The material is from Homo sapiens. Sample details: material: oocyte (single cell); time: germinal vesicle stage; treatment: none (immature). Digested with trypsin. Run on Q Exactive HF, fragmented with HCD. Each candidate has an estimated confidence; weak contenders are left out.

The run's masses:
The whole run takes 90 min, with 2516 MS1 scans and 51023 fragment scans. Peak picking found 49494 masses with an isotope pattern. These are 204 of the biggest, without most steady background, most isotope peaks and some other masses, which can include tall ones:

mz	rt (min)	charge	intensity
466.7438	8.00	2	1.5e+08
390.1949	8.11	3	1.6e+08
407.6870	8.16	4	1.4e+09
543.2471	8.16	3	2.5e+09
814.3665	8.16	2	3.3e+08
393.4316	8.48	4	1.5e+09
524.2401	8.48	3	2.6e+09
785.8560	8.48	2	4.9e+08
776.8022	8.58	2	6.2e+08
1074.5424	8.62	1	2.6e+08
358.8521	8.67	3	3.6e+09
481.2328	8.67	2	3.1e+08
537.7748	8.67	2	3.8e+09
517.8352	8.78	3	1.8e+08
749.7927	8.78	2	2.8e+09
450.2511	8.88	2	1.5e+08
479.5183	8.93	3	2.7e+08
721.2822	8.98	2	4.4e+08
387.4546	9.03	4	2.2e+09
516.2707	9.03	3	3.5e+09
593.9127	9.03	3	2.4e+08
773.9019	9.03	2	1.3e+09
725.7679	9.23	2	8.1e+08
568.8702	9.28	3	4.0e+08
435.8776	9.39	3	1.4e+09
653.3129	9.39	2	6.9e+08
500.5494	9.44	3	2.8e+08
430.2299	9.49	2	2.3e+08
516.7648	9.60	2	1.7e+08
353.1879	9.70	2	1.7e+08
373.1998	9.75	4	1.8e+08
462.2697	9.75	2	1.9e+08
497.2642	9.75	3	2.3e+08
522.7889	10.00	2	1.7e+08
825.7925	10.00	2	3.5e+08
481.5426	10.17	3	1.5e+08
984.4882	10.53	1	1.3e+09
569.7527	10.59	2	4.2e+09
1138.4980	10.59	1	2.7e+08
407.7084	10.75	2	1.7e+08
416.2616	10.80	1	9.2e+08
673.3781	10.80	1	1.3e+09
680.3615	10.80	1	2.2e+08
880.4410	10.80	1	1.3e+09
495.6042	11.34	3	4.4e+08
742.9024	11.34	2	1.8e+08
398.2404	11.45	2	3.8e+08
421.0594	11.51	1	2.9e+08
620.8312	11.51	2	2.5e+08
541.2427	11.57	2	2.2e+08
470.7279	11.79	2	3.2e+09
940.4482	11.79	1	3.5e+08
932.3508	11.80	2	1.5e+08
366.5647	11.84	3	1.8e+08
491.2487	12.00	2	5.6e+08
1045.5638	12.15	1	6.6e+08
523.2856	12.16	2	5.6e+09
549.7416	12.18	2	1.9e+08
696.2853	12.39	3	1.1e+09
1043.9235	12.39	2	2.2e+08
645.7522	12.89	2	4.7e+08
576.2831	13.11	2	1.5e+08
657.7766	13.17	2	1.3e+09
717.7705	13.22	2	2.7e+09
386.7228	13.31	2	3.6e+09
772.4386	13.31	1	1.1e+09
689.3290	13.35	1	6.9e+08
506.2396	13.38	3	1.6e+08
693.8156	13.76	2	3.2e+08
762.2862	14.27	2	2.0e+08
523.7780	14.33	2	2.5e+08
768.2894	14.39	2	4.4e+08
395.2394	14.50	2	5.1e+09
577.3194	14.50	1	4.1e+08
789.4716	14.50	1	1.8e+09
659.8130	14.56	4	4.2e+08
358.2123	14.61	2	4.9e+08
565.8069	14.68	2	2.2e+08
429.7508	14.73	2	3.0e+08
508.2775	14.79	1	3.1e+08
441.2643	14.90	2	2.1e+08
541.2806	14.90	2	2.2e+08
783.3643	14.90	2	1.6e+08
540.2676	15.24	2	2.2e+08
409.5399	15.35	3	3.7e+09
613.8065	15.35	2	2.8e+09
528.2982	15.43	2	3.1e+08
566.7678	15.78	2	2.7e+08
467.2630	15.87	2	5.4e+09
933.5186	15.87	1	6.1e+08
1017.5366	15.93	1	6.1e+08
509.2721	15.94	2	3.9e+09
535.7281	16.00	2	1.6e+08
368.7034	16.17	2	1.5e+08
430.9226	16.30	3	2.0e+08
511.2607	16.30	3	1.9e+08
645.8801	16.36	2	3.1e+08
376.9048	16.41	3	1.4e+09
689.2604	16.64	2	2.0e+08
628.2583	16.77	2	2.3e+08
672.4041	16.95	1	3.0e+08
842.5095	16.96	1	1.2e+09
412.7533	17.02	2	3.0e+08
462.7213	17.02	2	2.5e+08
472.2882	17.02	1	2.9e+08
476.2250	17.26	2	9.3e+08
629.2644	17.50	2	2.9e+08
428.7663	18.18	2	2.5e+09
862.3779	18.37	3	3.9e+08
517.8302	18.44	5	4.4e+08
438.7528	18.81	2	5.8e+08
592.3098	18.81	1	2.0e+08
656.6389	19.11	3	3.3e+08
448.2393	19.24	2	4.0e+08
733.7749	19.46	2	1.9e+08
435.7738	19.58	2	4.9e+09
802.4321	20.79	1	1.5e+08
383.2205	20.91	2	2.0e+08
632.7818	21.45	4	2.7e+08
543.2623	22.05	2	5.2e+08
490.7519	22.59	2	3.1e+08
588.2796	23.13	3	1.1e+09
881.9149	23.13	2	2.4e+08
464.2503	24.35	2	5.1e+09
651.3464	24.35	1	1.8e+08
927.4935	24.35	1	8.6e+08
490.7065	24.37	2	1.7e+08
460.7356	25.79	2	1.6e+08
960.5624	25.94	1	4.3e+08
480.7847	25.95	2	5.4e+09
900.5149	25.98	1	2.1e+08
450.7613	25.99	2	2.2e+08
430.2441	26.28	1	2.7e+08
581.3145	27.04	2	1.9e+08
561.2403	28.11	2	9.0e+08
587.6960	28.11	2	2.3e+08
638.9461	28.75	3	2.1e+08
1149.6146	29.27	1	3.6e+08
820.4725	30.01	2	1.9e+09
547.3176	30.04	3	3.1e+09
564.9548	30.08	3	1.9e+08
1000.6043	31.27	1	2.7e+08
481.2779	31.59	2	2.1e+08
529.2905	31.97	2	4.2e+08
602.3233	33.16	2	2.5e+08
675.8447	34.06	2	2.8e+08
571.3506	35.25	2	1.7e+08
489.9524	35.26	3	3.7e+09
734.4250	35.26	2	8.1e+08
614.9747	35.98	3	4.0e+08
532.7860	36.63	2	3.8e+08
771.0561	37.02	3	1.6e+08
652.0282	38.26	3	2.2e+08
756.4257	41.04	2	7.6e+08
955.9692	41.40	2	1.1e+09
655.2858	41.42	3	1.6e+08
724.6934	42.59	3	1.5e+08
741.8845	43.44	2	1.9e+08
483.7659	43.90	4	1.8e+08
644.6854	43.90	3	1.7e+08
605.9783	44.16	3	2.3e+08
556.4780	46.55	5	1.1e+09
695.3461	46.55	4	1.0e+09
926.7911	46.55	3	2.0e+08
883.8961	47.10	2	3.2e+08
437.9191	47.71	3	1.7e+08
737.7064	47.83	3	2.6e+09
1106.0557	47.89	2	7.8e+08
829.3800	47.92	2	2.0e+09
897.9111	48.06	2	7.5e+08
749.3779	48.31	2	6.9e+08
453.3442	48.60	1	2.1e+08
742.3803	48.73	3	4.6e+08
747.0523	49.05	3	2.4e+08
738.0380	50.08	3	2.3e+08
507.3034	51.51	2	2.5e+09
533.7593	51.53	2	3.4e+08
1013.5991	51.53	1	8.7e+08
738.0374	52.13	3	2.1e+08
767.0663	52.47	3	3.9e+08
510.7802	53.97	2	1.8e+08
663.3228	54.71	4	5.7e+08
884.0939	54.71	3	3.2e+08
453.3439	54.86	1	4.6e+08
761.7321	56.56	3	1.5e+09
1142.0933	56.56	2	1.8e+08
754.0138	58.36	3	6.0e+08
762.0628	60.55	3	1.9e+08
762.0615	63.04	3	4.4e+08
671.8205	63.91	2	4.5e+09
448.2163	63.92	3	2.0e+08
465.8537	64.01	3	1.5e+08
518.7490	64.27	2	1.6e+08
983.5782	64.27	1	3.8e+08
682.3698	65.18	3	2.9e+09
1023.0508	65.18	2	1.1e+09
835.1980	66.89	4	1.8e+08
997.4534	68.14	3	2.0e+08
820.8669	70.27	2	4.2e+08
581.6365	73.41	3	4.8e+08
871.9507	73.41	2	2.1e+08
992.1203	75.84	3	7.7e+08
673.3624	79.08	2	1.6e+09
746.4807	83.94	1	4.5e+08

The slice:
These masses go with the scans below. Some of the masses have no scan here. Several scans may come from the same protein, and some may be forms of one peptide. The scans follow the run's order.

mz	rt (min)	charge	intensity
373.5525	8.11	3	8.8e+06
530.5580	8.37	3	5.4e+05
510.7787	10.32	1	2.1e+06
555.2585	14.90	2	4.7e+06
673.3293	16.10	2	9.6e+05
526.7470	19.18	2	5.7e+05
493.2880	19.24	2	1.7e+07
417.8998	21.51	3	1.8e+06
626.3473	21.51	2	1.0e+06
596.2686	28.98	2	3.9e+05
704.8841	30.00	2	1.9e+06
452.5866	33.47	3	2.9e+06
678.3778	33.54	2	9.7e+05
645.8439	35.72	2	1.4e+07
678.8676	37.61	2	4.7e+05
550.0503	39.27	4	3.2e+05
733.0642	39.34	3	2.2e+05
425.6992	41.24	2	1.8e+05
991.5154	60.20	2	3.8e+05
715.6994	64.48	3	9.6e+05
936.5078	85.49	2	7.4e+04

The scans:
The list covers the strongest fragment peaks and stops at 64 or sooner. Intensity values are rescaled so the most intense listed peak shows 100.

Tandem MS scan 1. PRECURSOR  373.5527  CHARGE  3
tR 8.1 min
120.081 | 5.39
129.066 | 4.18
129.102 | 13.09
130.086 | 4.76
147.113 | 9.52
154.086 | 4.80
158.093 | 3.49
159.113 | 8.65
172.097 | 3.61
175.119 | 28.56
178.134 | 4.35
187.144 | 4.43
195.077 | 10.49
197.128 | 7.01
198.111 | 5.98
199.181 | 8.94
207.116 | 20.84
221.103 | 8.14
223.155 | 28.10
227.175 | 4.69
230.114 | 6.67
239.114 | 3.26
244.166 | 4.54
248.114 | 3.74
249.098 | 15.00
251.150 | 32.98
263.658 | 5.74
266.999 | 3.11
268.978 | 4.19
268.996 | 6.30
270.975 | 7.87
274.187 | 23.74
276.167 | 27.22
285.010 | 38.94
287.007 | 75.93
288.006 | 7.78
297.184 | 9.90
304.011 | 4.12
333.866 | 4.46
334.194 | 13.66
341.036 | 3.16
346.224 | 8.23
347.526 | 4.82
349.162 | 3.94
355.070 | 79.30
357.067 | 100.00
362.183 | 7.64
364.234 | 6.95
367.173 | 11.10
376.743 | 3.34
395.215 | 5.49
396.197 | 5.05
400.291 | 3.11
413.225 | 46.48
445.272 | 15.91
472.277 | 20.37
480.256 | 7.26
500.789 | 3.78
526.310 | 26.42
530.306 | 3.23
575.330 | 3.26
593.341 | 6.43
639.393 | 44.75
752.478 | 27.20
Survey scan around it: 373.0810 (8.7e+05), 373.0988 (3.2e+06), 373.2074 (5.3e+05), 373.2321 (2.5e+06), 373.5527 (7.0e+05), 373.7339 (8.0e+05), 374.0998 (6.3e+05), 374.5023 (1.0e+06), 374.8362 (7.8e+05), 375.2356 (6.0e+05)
Marked peaks:
- y1 +R, 175.12
- y2 +T, 276.17
- y3 +H, 413.23
- y3^2, 207.12
- y4 +I, 526.31
- y4^2, 263.66
- y5 +L, 639.39
- y6 +L, 752.48
- y6^2, 376.74
- y7^2 +H, 445.27
- y7^3, 297.18
- b2 +TQ, 230.11
- b3 +H, 367.17
- b4 +L, 480.26
- b5 +L, 593.34
- y1-NH3, 158.09
- y3-H2O, 395.22
- y3-NH3, 396.20
- y3-H2O^2, 198.11
- y8-NH3^2, 500.79
- b3-H2O, 349.16
- b5-H2O, 575.33
- internal HLL, 364.23
First choice: TQHLLIHTR (confidence 0.99)
Source protein: Zinc finger protein 840 (ZNF840P, A6NDX5)

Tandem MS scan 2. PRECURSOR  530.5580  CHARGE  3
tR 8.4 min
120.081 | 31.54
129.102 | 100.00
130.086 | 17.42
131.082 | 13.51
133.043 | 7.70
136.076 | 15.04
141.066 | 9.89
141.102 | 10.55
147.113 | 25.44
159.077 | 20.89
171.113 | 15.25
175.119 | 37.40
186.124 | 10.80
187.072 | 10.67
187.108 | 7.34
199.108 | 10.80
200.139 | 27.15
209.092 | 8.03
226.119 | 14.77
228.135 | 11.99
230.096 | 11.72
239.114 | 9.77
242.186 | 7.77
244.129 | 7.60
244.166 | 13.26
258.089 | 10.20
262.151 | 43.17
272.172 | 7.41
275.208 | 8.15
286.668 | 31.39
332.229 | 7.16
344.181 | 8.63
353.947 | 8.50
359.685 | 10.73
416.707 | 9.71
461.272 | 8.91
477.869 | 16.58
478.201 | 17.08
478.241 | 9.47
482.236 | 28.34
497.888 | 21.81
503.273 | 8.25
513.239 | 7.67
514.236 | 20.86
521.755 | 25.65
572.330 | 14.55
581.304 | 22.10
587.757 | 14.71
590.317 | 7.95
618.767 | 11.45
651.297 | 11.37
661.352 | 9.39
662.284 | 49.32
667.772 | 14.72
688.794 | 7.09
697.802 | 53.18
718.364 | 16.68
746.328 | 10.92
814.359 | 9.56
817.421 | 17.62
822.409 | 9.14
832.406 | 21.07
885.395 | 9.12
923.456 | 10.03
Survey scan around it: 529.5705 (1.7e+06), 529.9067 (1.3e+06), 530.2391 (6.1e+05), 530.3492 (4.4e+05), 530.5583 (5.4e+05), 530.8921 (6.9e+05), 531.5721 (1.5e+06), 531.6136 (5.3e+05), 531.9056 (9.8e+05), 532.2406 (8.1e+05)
Marked peaks:
- y1 +R, 175.12
- y2 +S, 262.15
- y4 +HD, 514.24
- y5 +H, 651.30
- y6 +Y, 814.36
- y7 +A, 885.40
- y10^2 +SAM, 587.76
- y11^2 +C[Carbamidomethyl], 667.77
- y12^3 +P, 477.87
- b2 +AS, 159.08
- b2-H2O, 141.07
- a2, 131.08
- a3, 228.14
- imm C(cam), 133.04
- imm Y, 136.08
- y12^3 13C, 478.20
First choice: ASPC[Carbamidomethyl]SAMAYHHDSR (confidence 0.99)
Source protein: WD repeat and FYVE domain-containing protein 1 (WDFY1, Q8IWB7)

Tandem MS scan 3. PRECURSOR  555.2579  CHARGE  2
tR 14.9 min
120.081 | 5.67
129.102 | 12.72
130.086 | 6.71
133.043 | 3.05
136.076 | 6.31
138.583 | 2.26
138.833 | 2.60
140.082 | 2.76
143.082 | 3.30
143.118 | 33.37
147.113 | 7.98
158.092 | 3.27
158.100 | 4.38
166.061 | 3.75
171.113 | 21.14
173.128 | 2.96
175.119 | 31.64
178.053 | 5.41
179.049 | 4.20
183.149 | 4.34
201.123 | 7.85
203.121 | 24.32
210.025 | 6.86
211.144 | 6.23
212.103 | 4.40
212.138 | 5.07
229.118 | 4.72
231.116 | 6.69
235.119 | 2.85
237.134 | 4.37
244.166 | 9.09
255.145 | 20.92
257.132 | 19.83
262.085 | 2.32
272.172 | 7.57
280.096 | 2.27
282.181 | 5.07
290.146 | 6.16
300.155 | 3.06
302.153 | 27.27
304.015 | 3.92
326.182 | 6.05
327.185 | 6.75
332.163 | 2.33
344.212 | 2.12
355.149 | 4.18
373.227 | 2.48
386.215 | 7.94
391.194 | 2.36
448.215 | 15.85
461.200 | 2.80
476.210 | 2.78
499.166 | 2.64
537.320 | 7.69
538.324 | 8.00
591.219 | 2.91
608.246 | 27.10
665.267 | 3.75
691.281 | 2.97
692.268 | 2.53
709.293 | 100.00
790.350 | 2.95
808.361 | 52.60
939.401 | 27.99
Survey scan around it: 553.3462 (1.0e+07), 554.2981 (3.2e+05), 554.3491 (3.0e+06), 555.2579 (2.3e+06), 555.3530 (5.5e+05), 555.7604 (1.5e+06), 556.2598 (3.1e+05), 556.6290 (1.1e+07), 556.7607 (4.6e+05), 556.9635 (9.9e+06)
Marked peaks:
- y1 +R, 175.12
- y2 +D, 290.15
- y3 +T, 391.19
- y4 +G, 448.22
- y5 +C[Carbamidomethyl], 608.25
- y6 +T, 709.29
- y6^2, 355.15
- y7 +V, 808.36
- y8 +M, 939.40
- b2 +GL, 171.11
- b3 +M, 302.15
- y1-NH3, 158.09
- y5-NH3, 591.22
- y6-H2O, 691.28
- y6-NH3, 692.27
- y7-H2O, 790.35
- y8-H2O^2, 461.20
- a2, 143.12
- internal VT-CO, 173.13
- internal VT, 201.12
- internal MV-CO, 203.12
- internal MV, 231.12
- internal TC[Carbamidomethyl], 262.09
- internal MVT, 332.16
- imm C(cam), 133.04
First choice: GLMVTC[Carbamidomethyl]GTDR (confidence 0.99)
Source protein: WD repeat and FYVE domain-containing protein 1 (WDFY1, Q8IWB7)

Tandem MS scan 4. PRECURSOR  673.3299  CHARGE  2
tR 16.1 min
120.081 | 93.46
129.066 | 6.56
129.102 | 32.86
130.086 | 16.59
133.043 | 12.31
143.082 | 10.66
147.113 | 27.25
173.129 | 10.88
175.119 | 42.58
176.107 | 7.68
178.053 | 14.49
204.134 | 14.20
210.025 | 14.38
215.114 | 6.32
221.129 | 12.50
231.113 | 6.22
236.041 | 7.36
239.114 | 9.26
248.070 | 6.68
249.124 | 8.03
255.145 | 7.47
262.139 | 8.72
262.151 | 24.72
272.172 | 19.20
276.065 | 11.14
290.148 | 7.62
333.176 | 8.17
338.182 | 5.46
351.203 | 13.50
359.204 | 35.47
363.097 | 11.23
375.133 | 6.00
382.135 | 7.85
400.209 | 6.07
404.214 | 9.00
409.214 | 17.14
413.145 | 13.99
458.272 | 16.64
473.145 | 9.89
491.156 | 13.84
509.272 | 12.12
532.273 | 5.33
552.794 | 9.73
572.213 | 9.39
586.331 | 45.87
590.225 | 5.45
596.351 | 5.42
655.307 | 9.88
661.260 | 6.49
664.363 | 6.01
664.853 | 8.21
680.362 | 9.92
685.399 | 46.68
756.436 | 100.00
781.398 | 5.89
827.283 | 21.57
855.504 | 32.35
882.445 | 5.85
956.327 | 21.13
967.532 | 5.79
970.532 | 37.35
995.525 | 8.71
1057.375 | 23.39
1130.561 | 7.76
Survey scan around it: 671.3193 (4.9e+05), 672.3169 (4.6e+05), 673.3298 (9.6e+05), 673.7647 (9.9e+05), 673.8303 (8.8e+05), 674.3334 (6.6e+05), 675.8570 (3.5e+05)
Marked peaks:
- y1 +R, 175.12
- y2 +P, 272.17
- y3 +S, 359.20
- y4 +V, 458.27
- y5 +Q, 586.33
- y6 +V, 685.40
- y7 +A, 756.44
- y8 +V, 855.50
- y9 +D, 970.53
- y10 +C[Carbamidomethyl], 1130.56
- b2 +AG, 129.07
- b5 +SC[Carbamidomethyl]D, 491.16
- b6 +V, 590.23
- b7 +A, 661.26
- y2-NH3, 255.15
- b5-H2O, 473.15
- b6-H2O, 572.21
- internal SC[Carbamidomethyl], 248.07
- internal C[Carbamidomethyl]D, 276.07
- internal SC[Carbamidomethyl]D, 363.10
- internal C[Carbamidomethyl]DV, 375.13
- imm C(cam), 133.04
First choice: AGSC[Carbamidomethyl]DVAVQVSPR (confidence 0.99)
Source protein: Zygote arrest protein 1 (ZAR1, Q86SH2)

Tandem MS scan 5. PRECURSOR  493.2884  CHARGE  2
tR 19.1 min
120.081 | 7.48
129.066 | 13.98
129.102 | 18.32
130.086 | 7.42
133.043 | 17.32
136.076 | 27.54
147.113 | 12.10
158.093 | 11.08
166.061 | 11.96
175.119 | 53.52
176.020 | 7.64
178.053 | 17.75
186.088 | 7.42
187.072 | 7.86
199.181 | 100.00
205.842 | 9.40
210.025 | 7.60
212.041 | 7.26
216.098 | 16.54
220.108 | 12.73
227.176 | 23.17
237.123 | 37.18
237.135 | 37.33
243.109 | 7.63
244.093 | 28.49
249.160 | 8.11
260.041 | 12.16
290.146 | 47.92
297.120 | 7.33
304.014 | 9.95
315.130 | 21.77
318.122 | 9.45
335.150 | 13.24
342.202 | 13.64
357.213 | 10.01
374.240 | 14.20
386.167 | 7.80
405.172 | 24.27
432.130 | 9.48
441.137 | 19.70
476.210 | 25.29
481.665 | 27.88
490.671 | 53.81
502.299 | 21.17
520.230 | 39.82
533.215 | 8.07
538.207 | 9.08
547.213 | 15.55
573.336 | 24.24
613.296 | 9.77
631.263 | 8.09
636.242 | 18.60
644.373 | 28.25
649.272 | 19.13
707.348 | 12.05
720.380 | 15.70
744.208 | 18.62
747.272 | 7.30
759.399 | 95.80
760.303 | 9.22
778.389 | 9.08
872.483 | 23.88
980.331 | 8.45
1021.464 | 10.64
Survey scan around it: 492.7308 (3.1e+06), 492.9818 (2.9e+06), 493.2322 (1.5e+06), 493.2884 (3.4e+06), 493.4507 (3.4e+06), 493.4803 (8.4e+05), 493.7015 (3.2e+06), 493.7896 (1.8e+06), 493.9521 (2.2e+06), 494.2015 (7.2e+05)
Marked peaks:
- y1 +K, 147.11
- y3 +NL, 374.24
- y5 +GA, 502.30
- y6 +A, 573.34
- y7 +A, 644.37
- y8 +D, 759.40
- y9 +L, 872.48
- b2 +IL, 227.18
- b3 +D, 342.20
- y1-H2O, 129.10
- y1-NH3, 130.09
- y3-NH3, 357.21
- a2, 199.18
- internal GAN, 243.11
- internal DAAG, 315.13
First choice: ILDAAGANLK (confidence 0.99)
Source protein: Glyoxylate reductase/hydroxypyruvate reductase (GRHPR, Q9UBQ7)

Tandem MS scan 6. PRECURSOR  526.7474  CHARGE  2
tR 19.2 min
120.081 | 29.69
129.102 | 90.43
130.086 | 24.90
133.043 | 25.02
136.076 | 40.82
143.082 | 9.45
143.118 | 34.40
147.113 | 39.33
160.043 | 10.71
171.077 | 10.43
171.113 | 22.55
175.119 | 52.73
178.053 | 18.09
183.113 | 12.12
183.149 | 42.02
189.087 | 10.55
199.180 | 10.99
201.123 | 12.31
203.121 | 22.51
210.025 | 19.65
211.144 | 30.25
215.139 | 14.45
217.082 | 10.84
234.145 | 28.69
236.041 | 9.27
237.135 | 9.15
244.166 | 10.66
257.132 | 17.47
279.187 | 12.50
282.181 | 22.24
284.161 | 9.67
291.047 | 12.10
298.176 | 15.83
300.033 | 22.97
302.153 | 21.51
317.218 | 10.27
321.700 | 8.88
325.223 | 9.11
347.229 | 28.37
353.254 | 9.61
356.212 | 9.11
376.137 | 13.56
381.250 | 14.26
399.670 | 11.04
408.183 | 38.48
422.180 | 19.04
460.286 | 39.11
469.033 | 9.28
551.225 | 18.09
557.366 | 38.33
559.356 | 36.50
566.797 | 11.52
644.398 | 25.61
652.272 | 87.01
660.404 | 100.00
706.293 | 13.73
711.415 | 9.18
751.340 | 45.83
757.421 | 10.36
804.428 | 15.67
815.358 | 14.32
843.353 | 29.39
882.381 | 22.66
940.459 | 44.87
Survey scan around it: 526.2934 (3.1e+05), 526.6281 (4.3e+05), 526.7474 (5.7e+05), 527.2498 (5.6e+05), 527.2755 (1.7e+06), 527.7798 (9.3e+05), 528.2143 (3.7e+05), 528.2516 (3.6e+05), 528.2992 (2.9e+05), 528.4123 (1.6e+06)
Against scan 3, the neutral mass is about 57.02 Da lighter. The peaks in common include that scan's b2, b3 and y1. Moved by the same mass: scan 3's y5 to 551.23, y6 to 652.27, y7 to 751.34, y8 to 882.38.
Marked peaks:
- y1 +R, 175.12
- y5, 551.23
- y6 +T, 652.27
- y7 +V, 751.34
- y8 +M, 882.38
- b2 +GL, 171.11
- b3 +M, 302.15
- a2, 143.12
First choice: GLMVTCGTDR (confidence 0.99)
Source protein: WD repeat and FYVE domain-containing protein 1 (WDFY1, Q8IWB7)

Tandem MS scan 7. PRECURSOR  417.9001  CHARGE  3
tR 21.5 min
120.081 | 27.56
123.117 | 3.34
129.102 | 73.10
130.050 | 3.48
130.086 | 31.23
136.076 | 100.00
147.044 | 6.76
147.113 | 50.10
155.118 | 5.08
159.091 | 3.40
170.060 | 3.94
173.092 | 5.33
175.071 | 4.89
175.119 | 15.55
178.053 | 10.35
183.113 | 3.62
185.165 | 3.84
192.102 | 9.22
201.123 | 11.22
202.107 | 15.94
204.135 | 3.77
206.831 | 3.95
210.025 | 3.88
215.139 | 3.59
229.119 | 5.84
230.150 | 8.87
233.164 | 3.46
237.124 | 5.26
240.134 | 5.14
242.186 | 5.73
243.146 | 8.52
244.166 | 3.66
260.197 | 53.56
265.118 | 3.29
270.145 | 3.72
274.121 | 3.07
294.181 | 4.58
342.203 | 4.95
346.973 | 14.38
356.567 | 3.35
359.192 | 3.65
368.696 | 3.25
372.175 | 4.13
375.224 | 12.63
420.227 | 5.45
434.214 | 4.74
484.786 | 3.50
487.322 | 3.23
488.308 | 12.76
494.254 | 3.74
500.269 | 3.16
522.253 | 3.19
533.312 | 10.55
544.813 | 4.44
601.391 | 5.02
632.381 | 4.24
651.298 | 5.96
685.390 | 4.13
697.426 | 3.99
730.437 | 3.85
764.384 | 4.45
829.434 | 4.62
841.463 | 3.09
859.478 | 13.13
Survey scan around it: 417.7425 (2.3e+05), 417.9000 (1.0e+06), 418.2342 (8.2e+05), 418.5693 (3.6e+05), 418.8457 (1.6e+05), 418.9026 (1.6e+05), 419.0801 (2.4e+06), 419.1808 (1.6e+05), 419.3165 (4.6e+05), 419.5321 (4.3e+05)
Marked peaks:
- y1 +K, 147.11
- y2 +I, 260.20
- y3 +D, 375.22
- y4 +L, 488.31
- y5 +L, 601.39
- y6 +E, 730.44
- y7 +E, 859.48
- y9^2 +TK, 544.81
- b2 +YT, 265.12
- b4 +KE, 522.25
- b5 +E, 651.30
- b6 +L, 764.38
- y1-H2O, 129.10
- y1-NH3, 130.09
- y2-H2O, 242.19
- y7-H2O, 841.46
- a2, 237.12
- internal LD-CO, 201.12
- internal LD, 229.12
- internal TK, 230.15
- internal LLD, 342.20
- internal TKE, 359.19
- internal EEL, 372.18
- internal KEEL, 500.27
- imm Y, 136.08
First choice: YTKEELLDIK (confidence 0.99)
Source protein: Eukaryotic translation initiation factor 4E transporter (EIF4ENIF1, Q9NRA8)

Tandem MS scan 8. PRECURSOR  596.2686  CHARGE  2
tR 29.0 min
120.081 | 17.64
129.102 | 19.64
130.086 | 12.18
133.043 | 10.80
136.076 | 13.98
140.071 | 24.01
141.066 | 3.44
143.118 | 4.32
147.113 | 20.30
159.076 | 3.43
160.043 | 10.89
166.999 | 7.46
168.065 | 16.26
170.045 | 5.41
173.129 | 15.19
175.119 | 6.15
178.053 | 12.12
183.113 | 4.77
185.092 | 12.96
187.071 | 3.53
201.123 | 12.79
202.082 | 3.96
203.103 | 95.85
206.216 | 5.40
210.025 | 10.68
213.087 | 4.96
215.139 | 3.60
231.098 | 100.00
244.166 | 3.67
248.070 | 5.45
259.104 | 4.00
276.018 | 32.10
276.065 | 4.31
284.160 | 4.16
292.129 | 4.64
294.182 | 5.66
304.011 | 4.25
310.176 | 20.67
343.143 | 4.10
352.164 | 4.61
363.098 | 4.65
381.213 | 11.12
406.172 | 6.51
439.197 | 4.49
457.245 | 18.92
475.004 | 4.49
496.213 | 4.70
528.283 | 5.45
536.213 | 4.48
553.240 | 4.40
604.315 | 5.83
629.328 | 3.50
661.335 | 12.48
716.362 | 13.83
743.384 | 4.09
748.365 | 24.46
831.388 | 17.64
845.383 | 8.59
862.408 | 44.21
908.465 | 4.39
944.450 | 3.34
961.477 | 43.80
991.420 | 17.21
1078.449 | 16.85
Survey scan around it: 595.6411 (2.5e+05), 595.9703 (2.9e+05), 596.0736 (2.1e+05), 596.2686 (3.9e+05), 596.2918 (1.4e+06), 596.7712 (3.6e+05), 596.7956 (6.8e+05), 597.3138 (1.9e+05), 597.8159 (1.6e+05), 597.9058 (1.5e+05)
Marked peaks:
- y1 +K, 147.11
- y2 +F, 294.18
- y3 +S, 381.21
- y4 +F, 528.28
- y5 +T, 629.33
- y6 +S, 716.36
- y7 +D, 831.39
- y8 +C[Carbamidomethyl], 991.42
- y8^2, 496.21
- y9 +S, 1078.45
- b2 +LS, 201.12
- y1-H2O, 129.10
- y1-NH3, 130.09
- b2-H2O, 183.11
- b3-H2O, 343.14
- a2, 173.13
- internal SC[Carbamidomethyl]D, 363.10
- imm F, 120.08
- imm C(cam), 133.04
First choice: LSC[Carbamidomethyl]DSTFSFK (confidence 0.90)
Source protein: Zygote arrest protein 1 (ZAR1, Q86SH2)

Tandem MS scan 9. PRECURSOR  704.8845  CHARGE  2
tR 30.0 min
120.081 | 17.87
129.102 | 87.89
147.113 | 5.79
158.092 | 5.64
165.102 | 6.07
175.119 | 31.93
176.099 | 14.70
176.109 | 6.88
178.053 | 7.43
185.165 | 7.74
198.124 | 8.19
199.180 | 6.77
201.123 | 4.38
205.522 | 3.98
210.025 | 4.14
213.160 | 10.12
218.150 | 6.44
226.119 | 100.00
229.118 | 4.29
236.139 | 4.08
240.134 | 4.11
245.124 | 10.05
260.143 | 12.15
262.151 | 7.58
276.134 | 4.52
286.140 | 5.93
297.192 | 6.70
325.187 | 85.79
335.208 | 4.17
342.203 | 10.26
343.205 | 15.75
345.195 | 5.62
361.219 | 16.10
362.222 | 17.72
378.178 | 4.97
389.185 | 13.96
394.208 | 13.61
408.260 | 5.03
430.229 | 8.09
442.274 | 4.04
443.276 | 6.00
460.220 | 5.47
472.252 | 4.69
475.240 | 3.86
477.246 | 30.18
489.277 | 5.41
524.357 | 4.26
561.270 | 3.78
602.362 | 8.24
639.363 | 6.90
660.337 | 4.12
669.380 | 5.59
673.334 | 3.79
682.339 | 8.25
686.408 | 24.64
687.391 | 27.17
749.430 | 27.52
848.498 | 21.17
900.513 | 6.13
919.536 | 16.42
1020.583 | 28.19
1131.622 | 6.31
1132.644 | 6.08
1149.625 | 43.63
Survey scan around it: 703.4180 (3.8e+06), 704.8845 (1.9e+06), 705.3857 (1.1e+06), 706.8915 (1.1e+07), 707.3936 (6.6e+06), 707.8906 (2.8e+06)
Marked peaks:
- y1 +R, 175.12
- y2 +S, 262.15
- y4 +NI, 489.28
- y5 +I, 602.36
- y6 +F, 749.43
- y7 +V, 848.50
- y8 +A, 919.54
- y9 +T, 1020.58
- y10 +E, 1149.63
- y11^2 +K, 639.36
- b2 +MK, 260.14
- b3 +E, 389.19
- b5 +TA, 561.27
- b6 +V, 660.34
- y1-NH3, 158.09
- y2-NH3, 245.12
- y4-NH3, 472.25
- y10-H2O, 1131.62
- internal KETA, 430.23
- imm F, 120.08
First choice: MKETAVFINISR (confidence 0.99)
Source protein: Glyoxylate reductase/hydroxypyruvate reductase (GRHPR, Q9UBQ7)

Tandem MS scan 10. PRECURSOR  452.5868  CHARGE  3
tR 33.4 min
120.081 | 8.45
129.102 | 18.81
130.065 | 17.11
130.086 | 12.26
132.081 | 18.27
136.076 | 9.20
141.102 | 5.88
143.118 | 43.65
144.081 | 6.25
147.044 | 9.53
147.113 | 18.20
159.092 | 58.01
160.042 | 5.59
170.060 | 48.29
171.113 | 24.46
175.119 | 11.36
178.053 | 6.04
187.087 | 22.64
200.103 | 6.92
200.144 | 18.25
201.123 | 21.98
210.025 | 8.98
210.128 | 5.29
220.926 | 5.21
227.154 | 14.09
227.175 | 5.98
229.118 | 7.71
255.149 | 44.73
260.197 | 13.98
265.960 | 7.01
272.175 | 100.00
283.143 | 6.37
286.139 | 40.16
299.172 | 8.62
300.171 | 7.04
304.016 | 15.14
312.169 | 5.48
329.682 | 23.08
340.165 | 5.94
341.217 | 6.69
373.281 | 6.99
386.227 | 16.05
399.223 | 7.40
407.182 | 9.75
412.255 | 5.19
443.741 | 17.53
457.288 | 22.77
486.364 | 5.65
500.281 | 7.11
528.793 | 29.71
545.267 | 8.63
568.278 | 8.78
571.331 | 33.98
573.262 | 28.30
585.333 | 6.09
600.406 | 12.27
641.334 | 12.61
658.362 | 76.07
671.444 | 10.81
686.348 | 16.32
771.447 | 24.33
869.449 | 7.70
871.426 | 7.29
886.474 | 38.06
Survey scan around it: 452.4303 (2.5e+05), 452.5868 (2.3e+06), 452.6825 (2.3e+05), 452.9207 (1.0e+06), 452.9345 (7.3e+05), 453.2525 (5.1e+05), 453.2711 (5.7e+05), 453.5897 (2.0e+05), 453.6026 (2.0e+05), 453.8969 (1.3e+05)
Marked peaks:
- y1 +R, 175.12
- y2 +P, 272.18
- y4 +GK, 457.29
- y5 +N, 571.33
- y6 +S, 658.36
- y6^2, 329.68
- y7 +L, 771.45
- y7^2, 386.23
- y8 +D, 886.47
- y8^2, 443.74
- y9^2 +L, 500.28
- y10^2 +G, 528.79
- y11^2 +I, 585.33
- b2 +WI, 300.17
- y6-NH3, 641.33
- y8-NH3, 869.45
- internal IG-CO, 143.12
- internal IG, 171.11
- internal LS, 201.12
- internal LD, 229.12
- internal GLD, 286.14
- internal IGLD, 399.22
- imm W, 159.09
First choice: WIGLDLSNGKPR (confidence 0.99)
Source protein: T-complex protein 1 subunit alpha (TCP1, P17987)

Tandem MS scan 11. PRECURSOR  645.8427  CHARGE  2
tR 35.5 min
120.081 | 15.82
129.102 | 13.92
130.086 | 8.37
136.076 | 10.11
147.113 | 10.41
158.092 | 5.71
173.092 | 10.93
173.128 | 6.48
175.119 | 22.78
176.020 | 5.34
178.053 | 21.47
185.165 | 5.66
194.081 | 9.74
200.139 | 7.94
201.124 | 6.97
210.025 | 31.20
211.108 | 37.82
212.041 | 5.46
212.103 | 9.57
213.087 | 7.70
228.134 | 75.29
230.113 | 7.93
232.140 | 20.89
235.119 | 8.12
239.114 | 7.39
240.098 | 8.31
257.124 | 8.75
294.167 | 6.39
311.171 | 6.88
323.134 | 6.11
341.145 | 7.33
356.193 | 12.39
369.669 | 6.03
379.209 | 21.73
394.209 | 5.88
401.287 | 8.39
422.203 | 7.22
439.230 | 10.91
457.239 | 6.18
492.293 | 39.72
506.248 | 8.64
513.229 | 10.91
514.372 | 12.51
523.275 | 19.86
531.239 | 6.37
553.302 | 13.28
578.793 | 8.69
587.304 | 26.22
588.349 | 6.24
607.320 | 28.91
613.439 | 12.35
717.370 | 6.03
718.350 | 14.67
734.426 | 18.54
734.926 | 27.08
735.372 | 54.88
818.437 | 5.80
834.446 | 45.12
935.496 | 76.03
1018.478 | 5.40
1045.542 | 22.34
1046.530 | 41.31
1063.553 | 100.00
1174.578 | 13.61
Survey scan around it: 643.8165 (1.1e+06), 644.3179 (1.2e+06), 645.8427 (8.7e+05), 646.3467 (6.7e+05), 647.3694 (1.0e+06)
Marked peaks:
- y1 +R, 175.12
- y2 +G, 232.14
- y3 +F, 379.21
- y4 +L, 492.29
- y5 +D, 607.32
- y6 +Q, 735.37
- y7 +V, 834.45
- y8 +T, 935.50
- y9 +Q, 1063.55
- b2 +VQ, 228.13
- b3 +Q, 356.19
- b4 +T, 457.24
- y1-NH3, 158.09
- y6-H2O, 717.37
- y6-NH3, 718.35
- y9-H2O, 1045.54
- y9-NH3, 1046.53
- y9-H2O^2, 523.28
- y10-NH3, 1174.58
- y10-H2O^2, 587.30
- b2-NH3, 211.11
- b4-H2O, 439.23
- a2, 200.14
- internal TV-CO, 173.13
- internal TV, 201.12
- internal QT-H2O, 212.10
- internal QT, 230.11
- internal QQ, 257.12
- imm F, 120.08
First choice: VQQTVQDLFGR (confidence 0.99)
Source protein: Stress-70 protein, mitochondrial (HSPA9, P38646)

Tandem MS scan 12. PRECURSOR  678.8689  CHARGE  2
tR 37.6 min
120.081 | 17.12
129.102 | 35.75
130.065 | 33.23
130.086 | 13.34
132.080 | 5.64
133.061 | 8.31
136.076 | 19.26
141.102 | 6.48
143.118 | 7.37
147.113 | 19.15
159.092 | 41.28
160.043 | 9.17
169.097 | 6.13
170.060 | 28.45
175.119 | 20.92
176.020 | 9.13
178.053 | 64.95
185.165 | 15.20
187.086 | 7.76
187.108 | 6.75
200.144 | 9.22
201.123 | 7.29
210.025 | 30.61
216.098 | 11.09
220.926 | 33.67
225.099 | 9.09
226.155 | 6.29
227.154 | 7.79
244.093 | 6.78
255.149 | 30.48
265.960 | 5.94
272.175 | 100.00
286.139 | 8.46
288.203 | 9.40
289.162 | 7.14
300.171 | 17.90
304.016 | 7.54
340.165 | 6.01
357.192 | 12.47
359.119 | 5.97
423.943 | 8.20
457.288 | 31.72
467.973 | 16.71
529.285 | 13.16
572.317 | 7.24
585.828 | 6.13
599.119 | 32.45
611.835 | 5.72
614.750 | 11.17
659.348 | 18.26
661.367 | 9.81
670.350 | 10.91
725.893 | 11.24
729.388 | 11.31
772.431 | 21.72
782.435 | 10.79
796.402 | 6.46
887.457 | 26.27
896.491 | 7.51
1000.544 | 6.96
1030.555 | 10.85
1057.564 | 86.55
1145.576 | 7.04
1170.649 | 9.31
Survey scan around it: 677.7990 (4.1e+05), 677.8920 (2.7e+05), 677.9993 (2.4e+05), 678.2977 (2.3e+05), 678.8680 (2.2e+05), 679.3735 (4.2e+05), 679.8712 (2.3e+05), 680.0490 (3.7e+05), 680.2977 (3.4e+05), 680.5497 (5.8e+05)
Against scan 10, the neutral mass is about 0.98 Da heavier. Recurring here: scan 10's b2, y1, y2 and y4. Moved by the same mass, divided by the ion's charge: scan 10's y5 to 572.32, y6 to 659.35, y7 to 772.43, y8 to 887.46, y10^2 to 529.29.
Marked peaks:
- y1 +R, 175.12
- y2 +P, 272.18
- y4 +GK, 457.29
- y5 +N[Deamidated], 572.32
- y6 +S, 659.35
- y7 +L, 772.43
- y8 +D, 887.46
- y9 +L, 1000.54
- y10 +G, 1057.56
- y10^2, 529.29
- y11 +I, 1170.65
- y11^2, 585.83
- b2 +WI, 300.17
- b3 +G, 357.19
- y2-NH3, 255.15
- prec-NH3^2, 670.35
- internal LS, 201.12
- internal KP, 226.16
- internal GLD, 286.14
- imm W, 159.09
First choice: WIGLDLSN[Deamidated]GKPR (confidence 0.99)
Source protein: T-complex protein 1 subunit alpha (TCP1, P17987)

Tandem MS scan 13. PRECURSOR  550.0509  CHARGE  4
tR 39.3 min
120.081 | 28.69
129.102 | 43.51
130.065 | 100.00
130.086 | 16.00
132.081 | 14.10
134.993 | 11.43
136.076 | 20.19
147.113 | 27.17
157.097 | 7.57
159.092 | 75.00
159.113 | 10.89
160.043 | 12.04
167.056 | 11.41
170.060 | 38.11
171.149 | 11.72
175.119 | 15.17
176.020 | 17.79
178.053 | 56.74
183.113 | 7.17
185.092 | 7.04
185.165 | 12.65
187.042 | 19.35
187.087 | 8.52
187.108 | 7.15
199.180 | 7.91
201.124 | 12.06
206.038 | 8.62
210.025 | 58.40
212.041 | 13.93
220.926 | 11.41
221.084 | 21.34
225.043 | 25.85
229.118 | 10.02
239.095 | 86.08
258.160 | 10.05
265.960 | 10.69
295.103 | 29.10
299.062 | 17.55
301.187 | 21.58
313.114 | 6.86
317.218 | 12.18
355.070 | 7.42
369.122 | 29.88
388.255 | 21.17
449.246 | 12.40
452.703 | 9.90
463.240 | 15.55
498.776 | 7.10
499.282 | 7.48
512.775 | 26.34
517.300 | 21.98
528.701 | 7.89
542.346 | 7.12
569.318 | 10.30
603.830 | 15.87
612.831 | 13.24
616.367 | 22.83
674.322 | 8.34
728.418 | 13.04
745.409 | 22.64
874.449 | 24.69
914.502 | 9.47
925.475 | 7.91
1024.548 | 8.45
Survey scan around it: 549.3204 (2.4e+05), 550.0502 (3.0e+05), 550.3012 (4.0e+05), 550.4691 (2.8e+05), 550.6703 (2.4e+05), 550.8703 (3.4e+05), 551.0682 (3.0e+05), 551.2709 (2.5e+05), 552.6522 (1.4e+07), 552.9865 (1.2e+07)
Marked peaks:
- y1 +K, 147.11
- y3 +GL, 317.22
- y3^2, 159.11
- y4 +A, 388.26
- y5 +E, 517.30
- y6 +V, 616.37
- y7 +E, 745.41
- y8 +E, 874.45
- b9, 925.48
- b9^2, 463.24
- b10 +V, 1024.55
- b10^2, 512.78
- b11^2 +L, 569.32
- b12^2 +S, 612.83
- y1-H2O, 129.10
- y1-NH3, 130.09
- b12-H2O^2, 603.83
First choice: LKESSHSGVVLSVEEVEAGLK (confidence 0.99)
Source protein: Eukaryotic translation initiation factor 4E transporter (EIF4ENIF1, Q9NRA8)

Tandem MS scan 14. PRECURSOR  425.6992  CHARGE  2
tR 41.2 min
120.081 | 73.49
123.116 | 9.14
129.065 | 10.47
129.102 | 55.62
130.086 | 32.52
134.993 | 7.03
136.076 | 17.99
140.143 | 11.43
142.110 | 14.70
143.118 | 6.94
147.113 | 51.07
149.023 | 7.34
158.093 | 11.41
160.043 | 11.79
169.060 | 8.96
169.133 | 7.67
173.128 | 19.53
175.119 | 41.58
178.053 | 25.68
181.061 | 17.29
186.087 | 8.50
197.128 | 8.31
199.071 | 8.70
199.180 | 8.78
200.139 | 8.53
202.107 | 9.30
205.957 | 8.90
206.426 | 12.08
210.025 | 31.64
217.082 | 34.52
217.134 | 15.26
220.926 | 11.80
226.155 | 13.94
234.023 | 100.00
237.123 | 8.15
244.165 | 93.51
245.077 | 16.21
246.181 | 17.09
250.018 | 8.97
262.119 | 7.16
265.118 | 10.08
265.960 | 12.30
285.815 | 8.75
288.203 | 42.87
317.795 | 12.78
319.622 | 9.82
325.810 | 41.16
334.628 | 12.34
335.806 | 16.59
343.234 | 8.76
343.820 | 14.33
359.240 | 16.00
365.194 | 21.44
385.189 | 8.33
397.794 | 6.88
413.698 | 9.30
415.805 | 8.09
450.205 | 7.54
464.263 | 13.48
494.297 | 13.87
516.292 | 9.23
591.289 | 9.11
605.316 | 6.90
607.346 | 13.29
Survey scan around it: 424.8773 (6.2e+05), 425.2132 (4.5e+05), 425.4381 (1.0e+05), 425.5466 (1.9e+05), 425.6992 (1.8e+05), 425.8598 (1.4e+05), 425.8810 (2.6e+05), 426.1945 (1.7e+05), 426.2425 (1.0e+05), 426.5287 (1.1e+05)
Marked peaks: none
First choice: no peptide assigned

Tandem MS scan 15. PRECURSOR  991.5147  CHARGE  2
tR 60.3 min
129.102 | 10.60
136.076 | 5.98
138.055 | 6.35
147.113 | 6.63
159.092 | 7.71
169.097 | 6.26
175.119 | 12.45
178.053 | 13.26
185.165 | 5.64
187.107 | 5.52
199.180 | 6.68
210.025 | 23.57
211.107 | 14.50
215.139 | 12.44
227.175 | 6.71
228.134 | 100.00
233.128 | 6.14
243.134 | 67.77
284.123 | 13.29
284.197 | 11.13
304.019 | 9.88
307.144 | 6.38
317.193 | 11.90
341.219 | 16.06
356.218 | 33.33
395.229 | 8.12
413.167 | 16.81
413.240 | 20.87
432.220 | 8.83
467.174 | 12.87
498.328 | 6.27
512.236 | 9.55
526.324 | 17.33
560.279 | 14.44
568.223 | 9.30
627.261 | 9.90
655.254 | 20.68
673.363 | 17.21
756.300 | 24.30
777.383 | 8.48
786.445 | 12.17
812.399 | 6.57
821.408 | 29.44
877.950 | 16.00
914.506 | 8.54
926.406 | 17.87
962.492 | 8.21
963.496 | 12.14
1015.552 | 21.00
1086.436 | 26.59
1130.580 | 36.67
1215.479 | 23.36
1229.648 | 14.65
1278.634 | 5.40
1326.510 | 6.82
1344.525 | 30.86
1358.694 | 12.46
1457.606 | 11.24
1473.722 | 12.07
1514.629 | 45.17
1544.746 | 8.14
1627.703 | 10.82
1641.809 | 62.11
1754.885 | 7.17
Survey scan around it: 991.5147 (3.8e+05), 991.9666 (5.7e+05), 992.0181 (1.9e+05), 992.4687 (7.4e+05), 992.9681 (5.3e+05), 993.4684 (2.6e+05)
Marked peaks:
- y1 +R, 175.12
- y3 +AA, 317.19
- y4 +D, 432.22
- y5 +Q, 560.28
- y6 +L, 673.36
- y7 +L, 786.45
- y8 +Q, 914.51
- y9 +T, 1015.55
- y10 +D, 1130.58
- y11 +V, 1229.65
- y12 +E, 1358.69
- y13 +D, 1473.72
- y14 +A, 1544.75
- y15 +P, 1641.81
- y15^2, 821.41
- y16 +L, 1754.89
- y16^2, 877.95
- b2 +VQ, 228.13
- b3 +L, 341.22
- y15-H2O^2, 812.40
- b2-NH3, 211.11
- internal PA, 169.10
- internal LL-CO, 199.18
- internal LL, 227.18
- internal PAD, 284.12
- internal PADE, 413.17
- internal PADEV, 512.24
- internal PADEVD, 627.26
First choice: VQLPADEVDTQLLQDAAR (confidence 0.99)
Source protein: U6 snRNA-associated Sm-like protein LSm2 (LSM2, Q9Y333)

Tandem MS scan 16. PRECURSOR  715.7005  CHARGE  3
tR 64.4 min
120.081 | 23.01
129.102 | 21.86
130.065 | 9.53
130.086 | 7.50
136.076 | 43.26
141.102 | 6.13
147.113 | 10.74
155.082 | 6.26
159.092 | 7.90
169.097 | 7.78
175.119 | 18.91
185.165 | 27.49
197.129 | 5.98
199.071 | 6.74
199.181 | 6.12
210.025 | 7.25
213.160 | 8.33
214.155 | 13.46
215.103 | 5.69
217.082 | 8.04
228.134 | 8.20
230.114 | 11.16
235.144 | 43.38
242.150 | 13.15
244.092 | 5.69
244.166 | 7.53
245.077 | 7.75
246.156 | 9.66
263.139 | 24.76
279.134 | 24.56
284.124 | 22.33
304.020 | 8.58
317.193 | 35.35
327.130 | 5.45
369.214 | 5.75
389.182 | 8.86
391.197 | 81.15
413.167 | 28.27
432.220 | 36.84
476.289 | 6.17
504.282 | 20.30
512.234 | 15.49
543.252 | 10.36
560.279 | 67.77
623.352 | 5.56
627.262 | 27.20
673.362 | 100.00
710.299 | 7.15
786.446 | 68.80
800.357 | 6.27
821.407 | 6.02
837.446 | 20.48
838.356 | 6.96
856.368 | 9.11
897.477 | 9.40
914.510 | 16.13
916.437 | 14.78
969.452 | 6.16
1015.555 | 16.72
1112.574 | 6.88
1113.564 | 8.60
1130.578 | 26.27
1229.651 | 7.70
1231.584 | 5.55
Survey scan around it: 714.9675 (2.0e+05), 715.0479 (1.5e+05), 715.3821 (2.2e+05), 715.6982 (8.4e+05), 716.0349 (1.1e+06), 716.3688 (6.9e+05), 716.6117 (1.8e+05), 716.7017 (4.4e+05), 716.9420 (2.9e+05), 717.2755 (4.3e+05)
Compared with scan 15, this peptide measures about 163.06 Da heavier. Recurring here: scan 15's y5, y6, y7, y8, y9, y10, y11 and y15^2. Shifted by that mass: scan 15's b2 to 391.20 (b3 here), b3 to 504.28 (b4 here).
Marked peaks:
- y1 +R, 175.12
- y2 +A, 246.16
- y3 +A, 317.19
- y4 +D, 432.22
- y5 +Q, 560.28
- y6 +L, 673.36
- y7 +L, 786.45
- y8 +Q, 914.51
- y9 +T, 1015.56
- y10 +D, 1130.58
- y11 +V, 1229.65
- y15^2, 821.41
- b2 +YV, 263.14
- b3 +Q, 391.20
- b4 +L, 504.28
- b8, 916.44
- b11 +VDT, 1231.58
- y5-NH3, 543.25
- y8-NH3, 897.48
- y10-H2O, 1112.57
- a2, 235.14
- a4, 476.29
- internal PA-CO, 141.10
- internal PA, 169.10
- internal DT-H2O, 199.07
- internal QL-CO, 214.16
- internal VD, 215.10
- internal DT, 217.08
- internal VQ, 228.13
- internal TQ, 230.11
- internal QL, 242.15
- internal QD, 244.09
- internal DE, 245.08
- internal PAD, 284.12
- internal PADE, 413.17
- internal PADEV, 512.23
- internal PADEVD, 627.26
- imm Y, 136.08
First choice: YVQLPADEVDTQLLQDAAR (confidence 0.99)
Source protein: U6 snRNA-associated Sm-like protein LSm2 (LSM2, Q9Y333)

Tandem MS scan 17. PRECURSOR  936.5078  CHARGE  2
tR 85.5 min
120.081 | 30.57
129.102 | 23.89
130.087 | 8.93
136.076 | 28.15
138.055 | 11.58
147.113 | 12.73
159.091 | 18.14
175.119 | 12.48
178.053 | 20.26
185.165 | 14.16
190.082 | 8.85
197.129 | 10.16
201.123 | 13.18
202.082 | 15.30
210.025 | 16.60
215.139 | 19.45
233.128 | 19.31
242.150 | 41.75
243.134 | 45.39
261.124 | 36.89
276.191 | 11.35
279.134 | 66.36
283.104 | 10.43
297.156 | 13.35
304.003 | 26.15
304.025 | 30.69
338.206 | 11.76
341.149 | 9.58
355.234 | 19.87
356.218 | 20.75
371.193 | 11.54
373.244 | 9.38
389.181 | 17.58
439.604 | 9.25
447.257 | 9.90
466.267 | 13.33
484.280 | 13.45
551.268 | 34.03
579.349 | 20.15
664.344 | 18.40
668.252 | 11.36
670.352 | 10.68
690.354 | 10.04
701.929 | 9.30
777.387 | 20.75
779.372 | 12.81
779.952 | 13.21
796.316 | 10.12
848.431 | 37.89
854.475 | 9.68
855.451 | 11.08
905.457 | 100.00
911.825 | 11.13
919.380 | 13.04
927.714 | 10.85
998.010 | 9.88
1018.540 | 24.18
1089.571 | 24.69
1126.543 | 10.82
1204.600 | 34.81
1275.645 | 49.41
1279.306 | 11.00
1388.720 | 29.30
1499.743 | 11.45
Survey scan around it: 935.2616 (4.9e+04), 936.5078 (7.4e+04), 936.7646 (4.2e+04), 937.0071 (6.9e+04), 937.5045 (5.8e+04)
Marked peaks:
- y1 +K, 147.11
- y4 +C[Carbamidomethyl]ML, 551.27
- y5 +I, 664.34
- y7 +PS, 848.43
- y8 +G, 905.46
- y9 +L, 1018.54
- y10 +A, 1089.57
- y11 +D, 1204.60
- y12 +A, 1275.65
- y13 +L, 1388.72
- b2 +EL, 243.13
- b3 +L, 356.22
- b4 +Q, 484.28
- b8, 854.48
- y1-H2O, 129.10
- y1-NH3, 130.09
- y14-NH3, 1499.74
- b3-H2O, 338.21
- b4-H2O, 466.27
- b5-H2O, 579.35
- a2, 215.14
- internal SI, 201.12
- internal LQ, 242.15
- internal LLQ, 355.23
- internal LADA, 371.19
First choice: ELLQLADALGPSIC[Carbamidomethyl]MLK (confidence 0.99)
Source protein: Uridine 5'-monophosphate synthase (UMPS, P11172)

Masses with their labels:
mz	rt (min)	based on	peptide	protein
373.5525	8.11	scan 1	TQHLLIHTR	ZNF840P
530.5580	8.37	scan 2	ASPC[Carbamidomethyl]SAMAYHHDSR	WDFY1
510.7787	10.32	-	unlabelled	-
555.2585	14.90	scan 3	GLMVTC[Carbamidomethyl]GTDR	WDFY1
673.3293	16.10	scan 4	AGSC[Carbamidomethyl]DVAVQVSPR	ZAR1
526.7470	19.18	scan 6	GLMVTCGTDR	WDFY1
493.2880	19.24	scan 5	ILDAAGANLK	GRHPR
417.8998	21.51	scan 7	YTKEELLDIK	EIF4ENIF1
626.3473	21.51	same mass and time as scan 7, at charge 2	YTKEELLDIK	EIF4ENIF1
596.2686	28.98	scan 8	LSC[Carbamidomethyl]DSTFSFK	ZAR1
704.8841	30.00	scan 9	MKETAVFINISR	GRHPR
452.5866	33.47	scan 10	WIGLDLSNGKPR	TCP1
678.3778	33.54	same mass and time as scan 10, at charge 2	WIGLDLSNGKPR	TCP1
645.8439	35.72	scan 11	VQQTVQDLFGR	HSPA9
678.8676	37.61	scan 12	WIGLDLSN[Deamidated]GKPR	TCP1
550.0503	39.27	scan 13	LKESSHSGVVLSVEEVEAGLK	EIF4ENIF1
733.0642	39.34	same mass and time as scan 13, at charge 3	LKESSHSGVVLSVEEVEAGLK	EIF4ENIF1
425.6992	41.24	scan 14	unlabelled	-
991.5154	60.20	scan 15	VQLPADEVDTQLLQDAAR	LSM2
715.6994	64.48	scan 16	YVQLPADEVDTQLLQDAAR	LSM2
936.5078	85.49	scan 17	ELLQLADALGPSIC[Carbamidomethyl]MLK	UMPS

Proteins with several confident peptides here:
- Scans 2, 3 and 6: 2 peptides of WD repeat and FYVE domain-containing protein 1 (WDFY1, Q8IWB7). These scans cover residues 68-81 and 379-388 of its 410 residues.
- Scans 4 and 8: 2 peptides of Zygote arrest protein 1 (ZAR1, Q86SH2). These scans cover residues 101-113 and 412-421 of its 424 residues.
- Scans 5 and 9: 2 peptides of Glyoxylate reductase/hydroxypyruvate reductase (GRHPR, Q9UBQ7). These scans cover residues 67-76 and 234-245 of its 328 residues.
- Scans 7 and 13: 2 peptides of Eukaryotic translation initiation factor 4E transporter (EIF4ENIF1, Q9NRA8). These scans cover residues 30-39 and 423-443 of its 985 residues.
- Scans 15 and 16: 2 peptides of U6 snRNA-associated Sm-like protein LSm2 (LSM2, Q9Y333). These scans cover residues 69-87 of its 95 residues.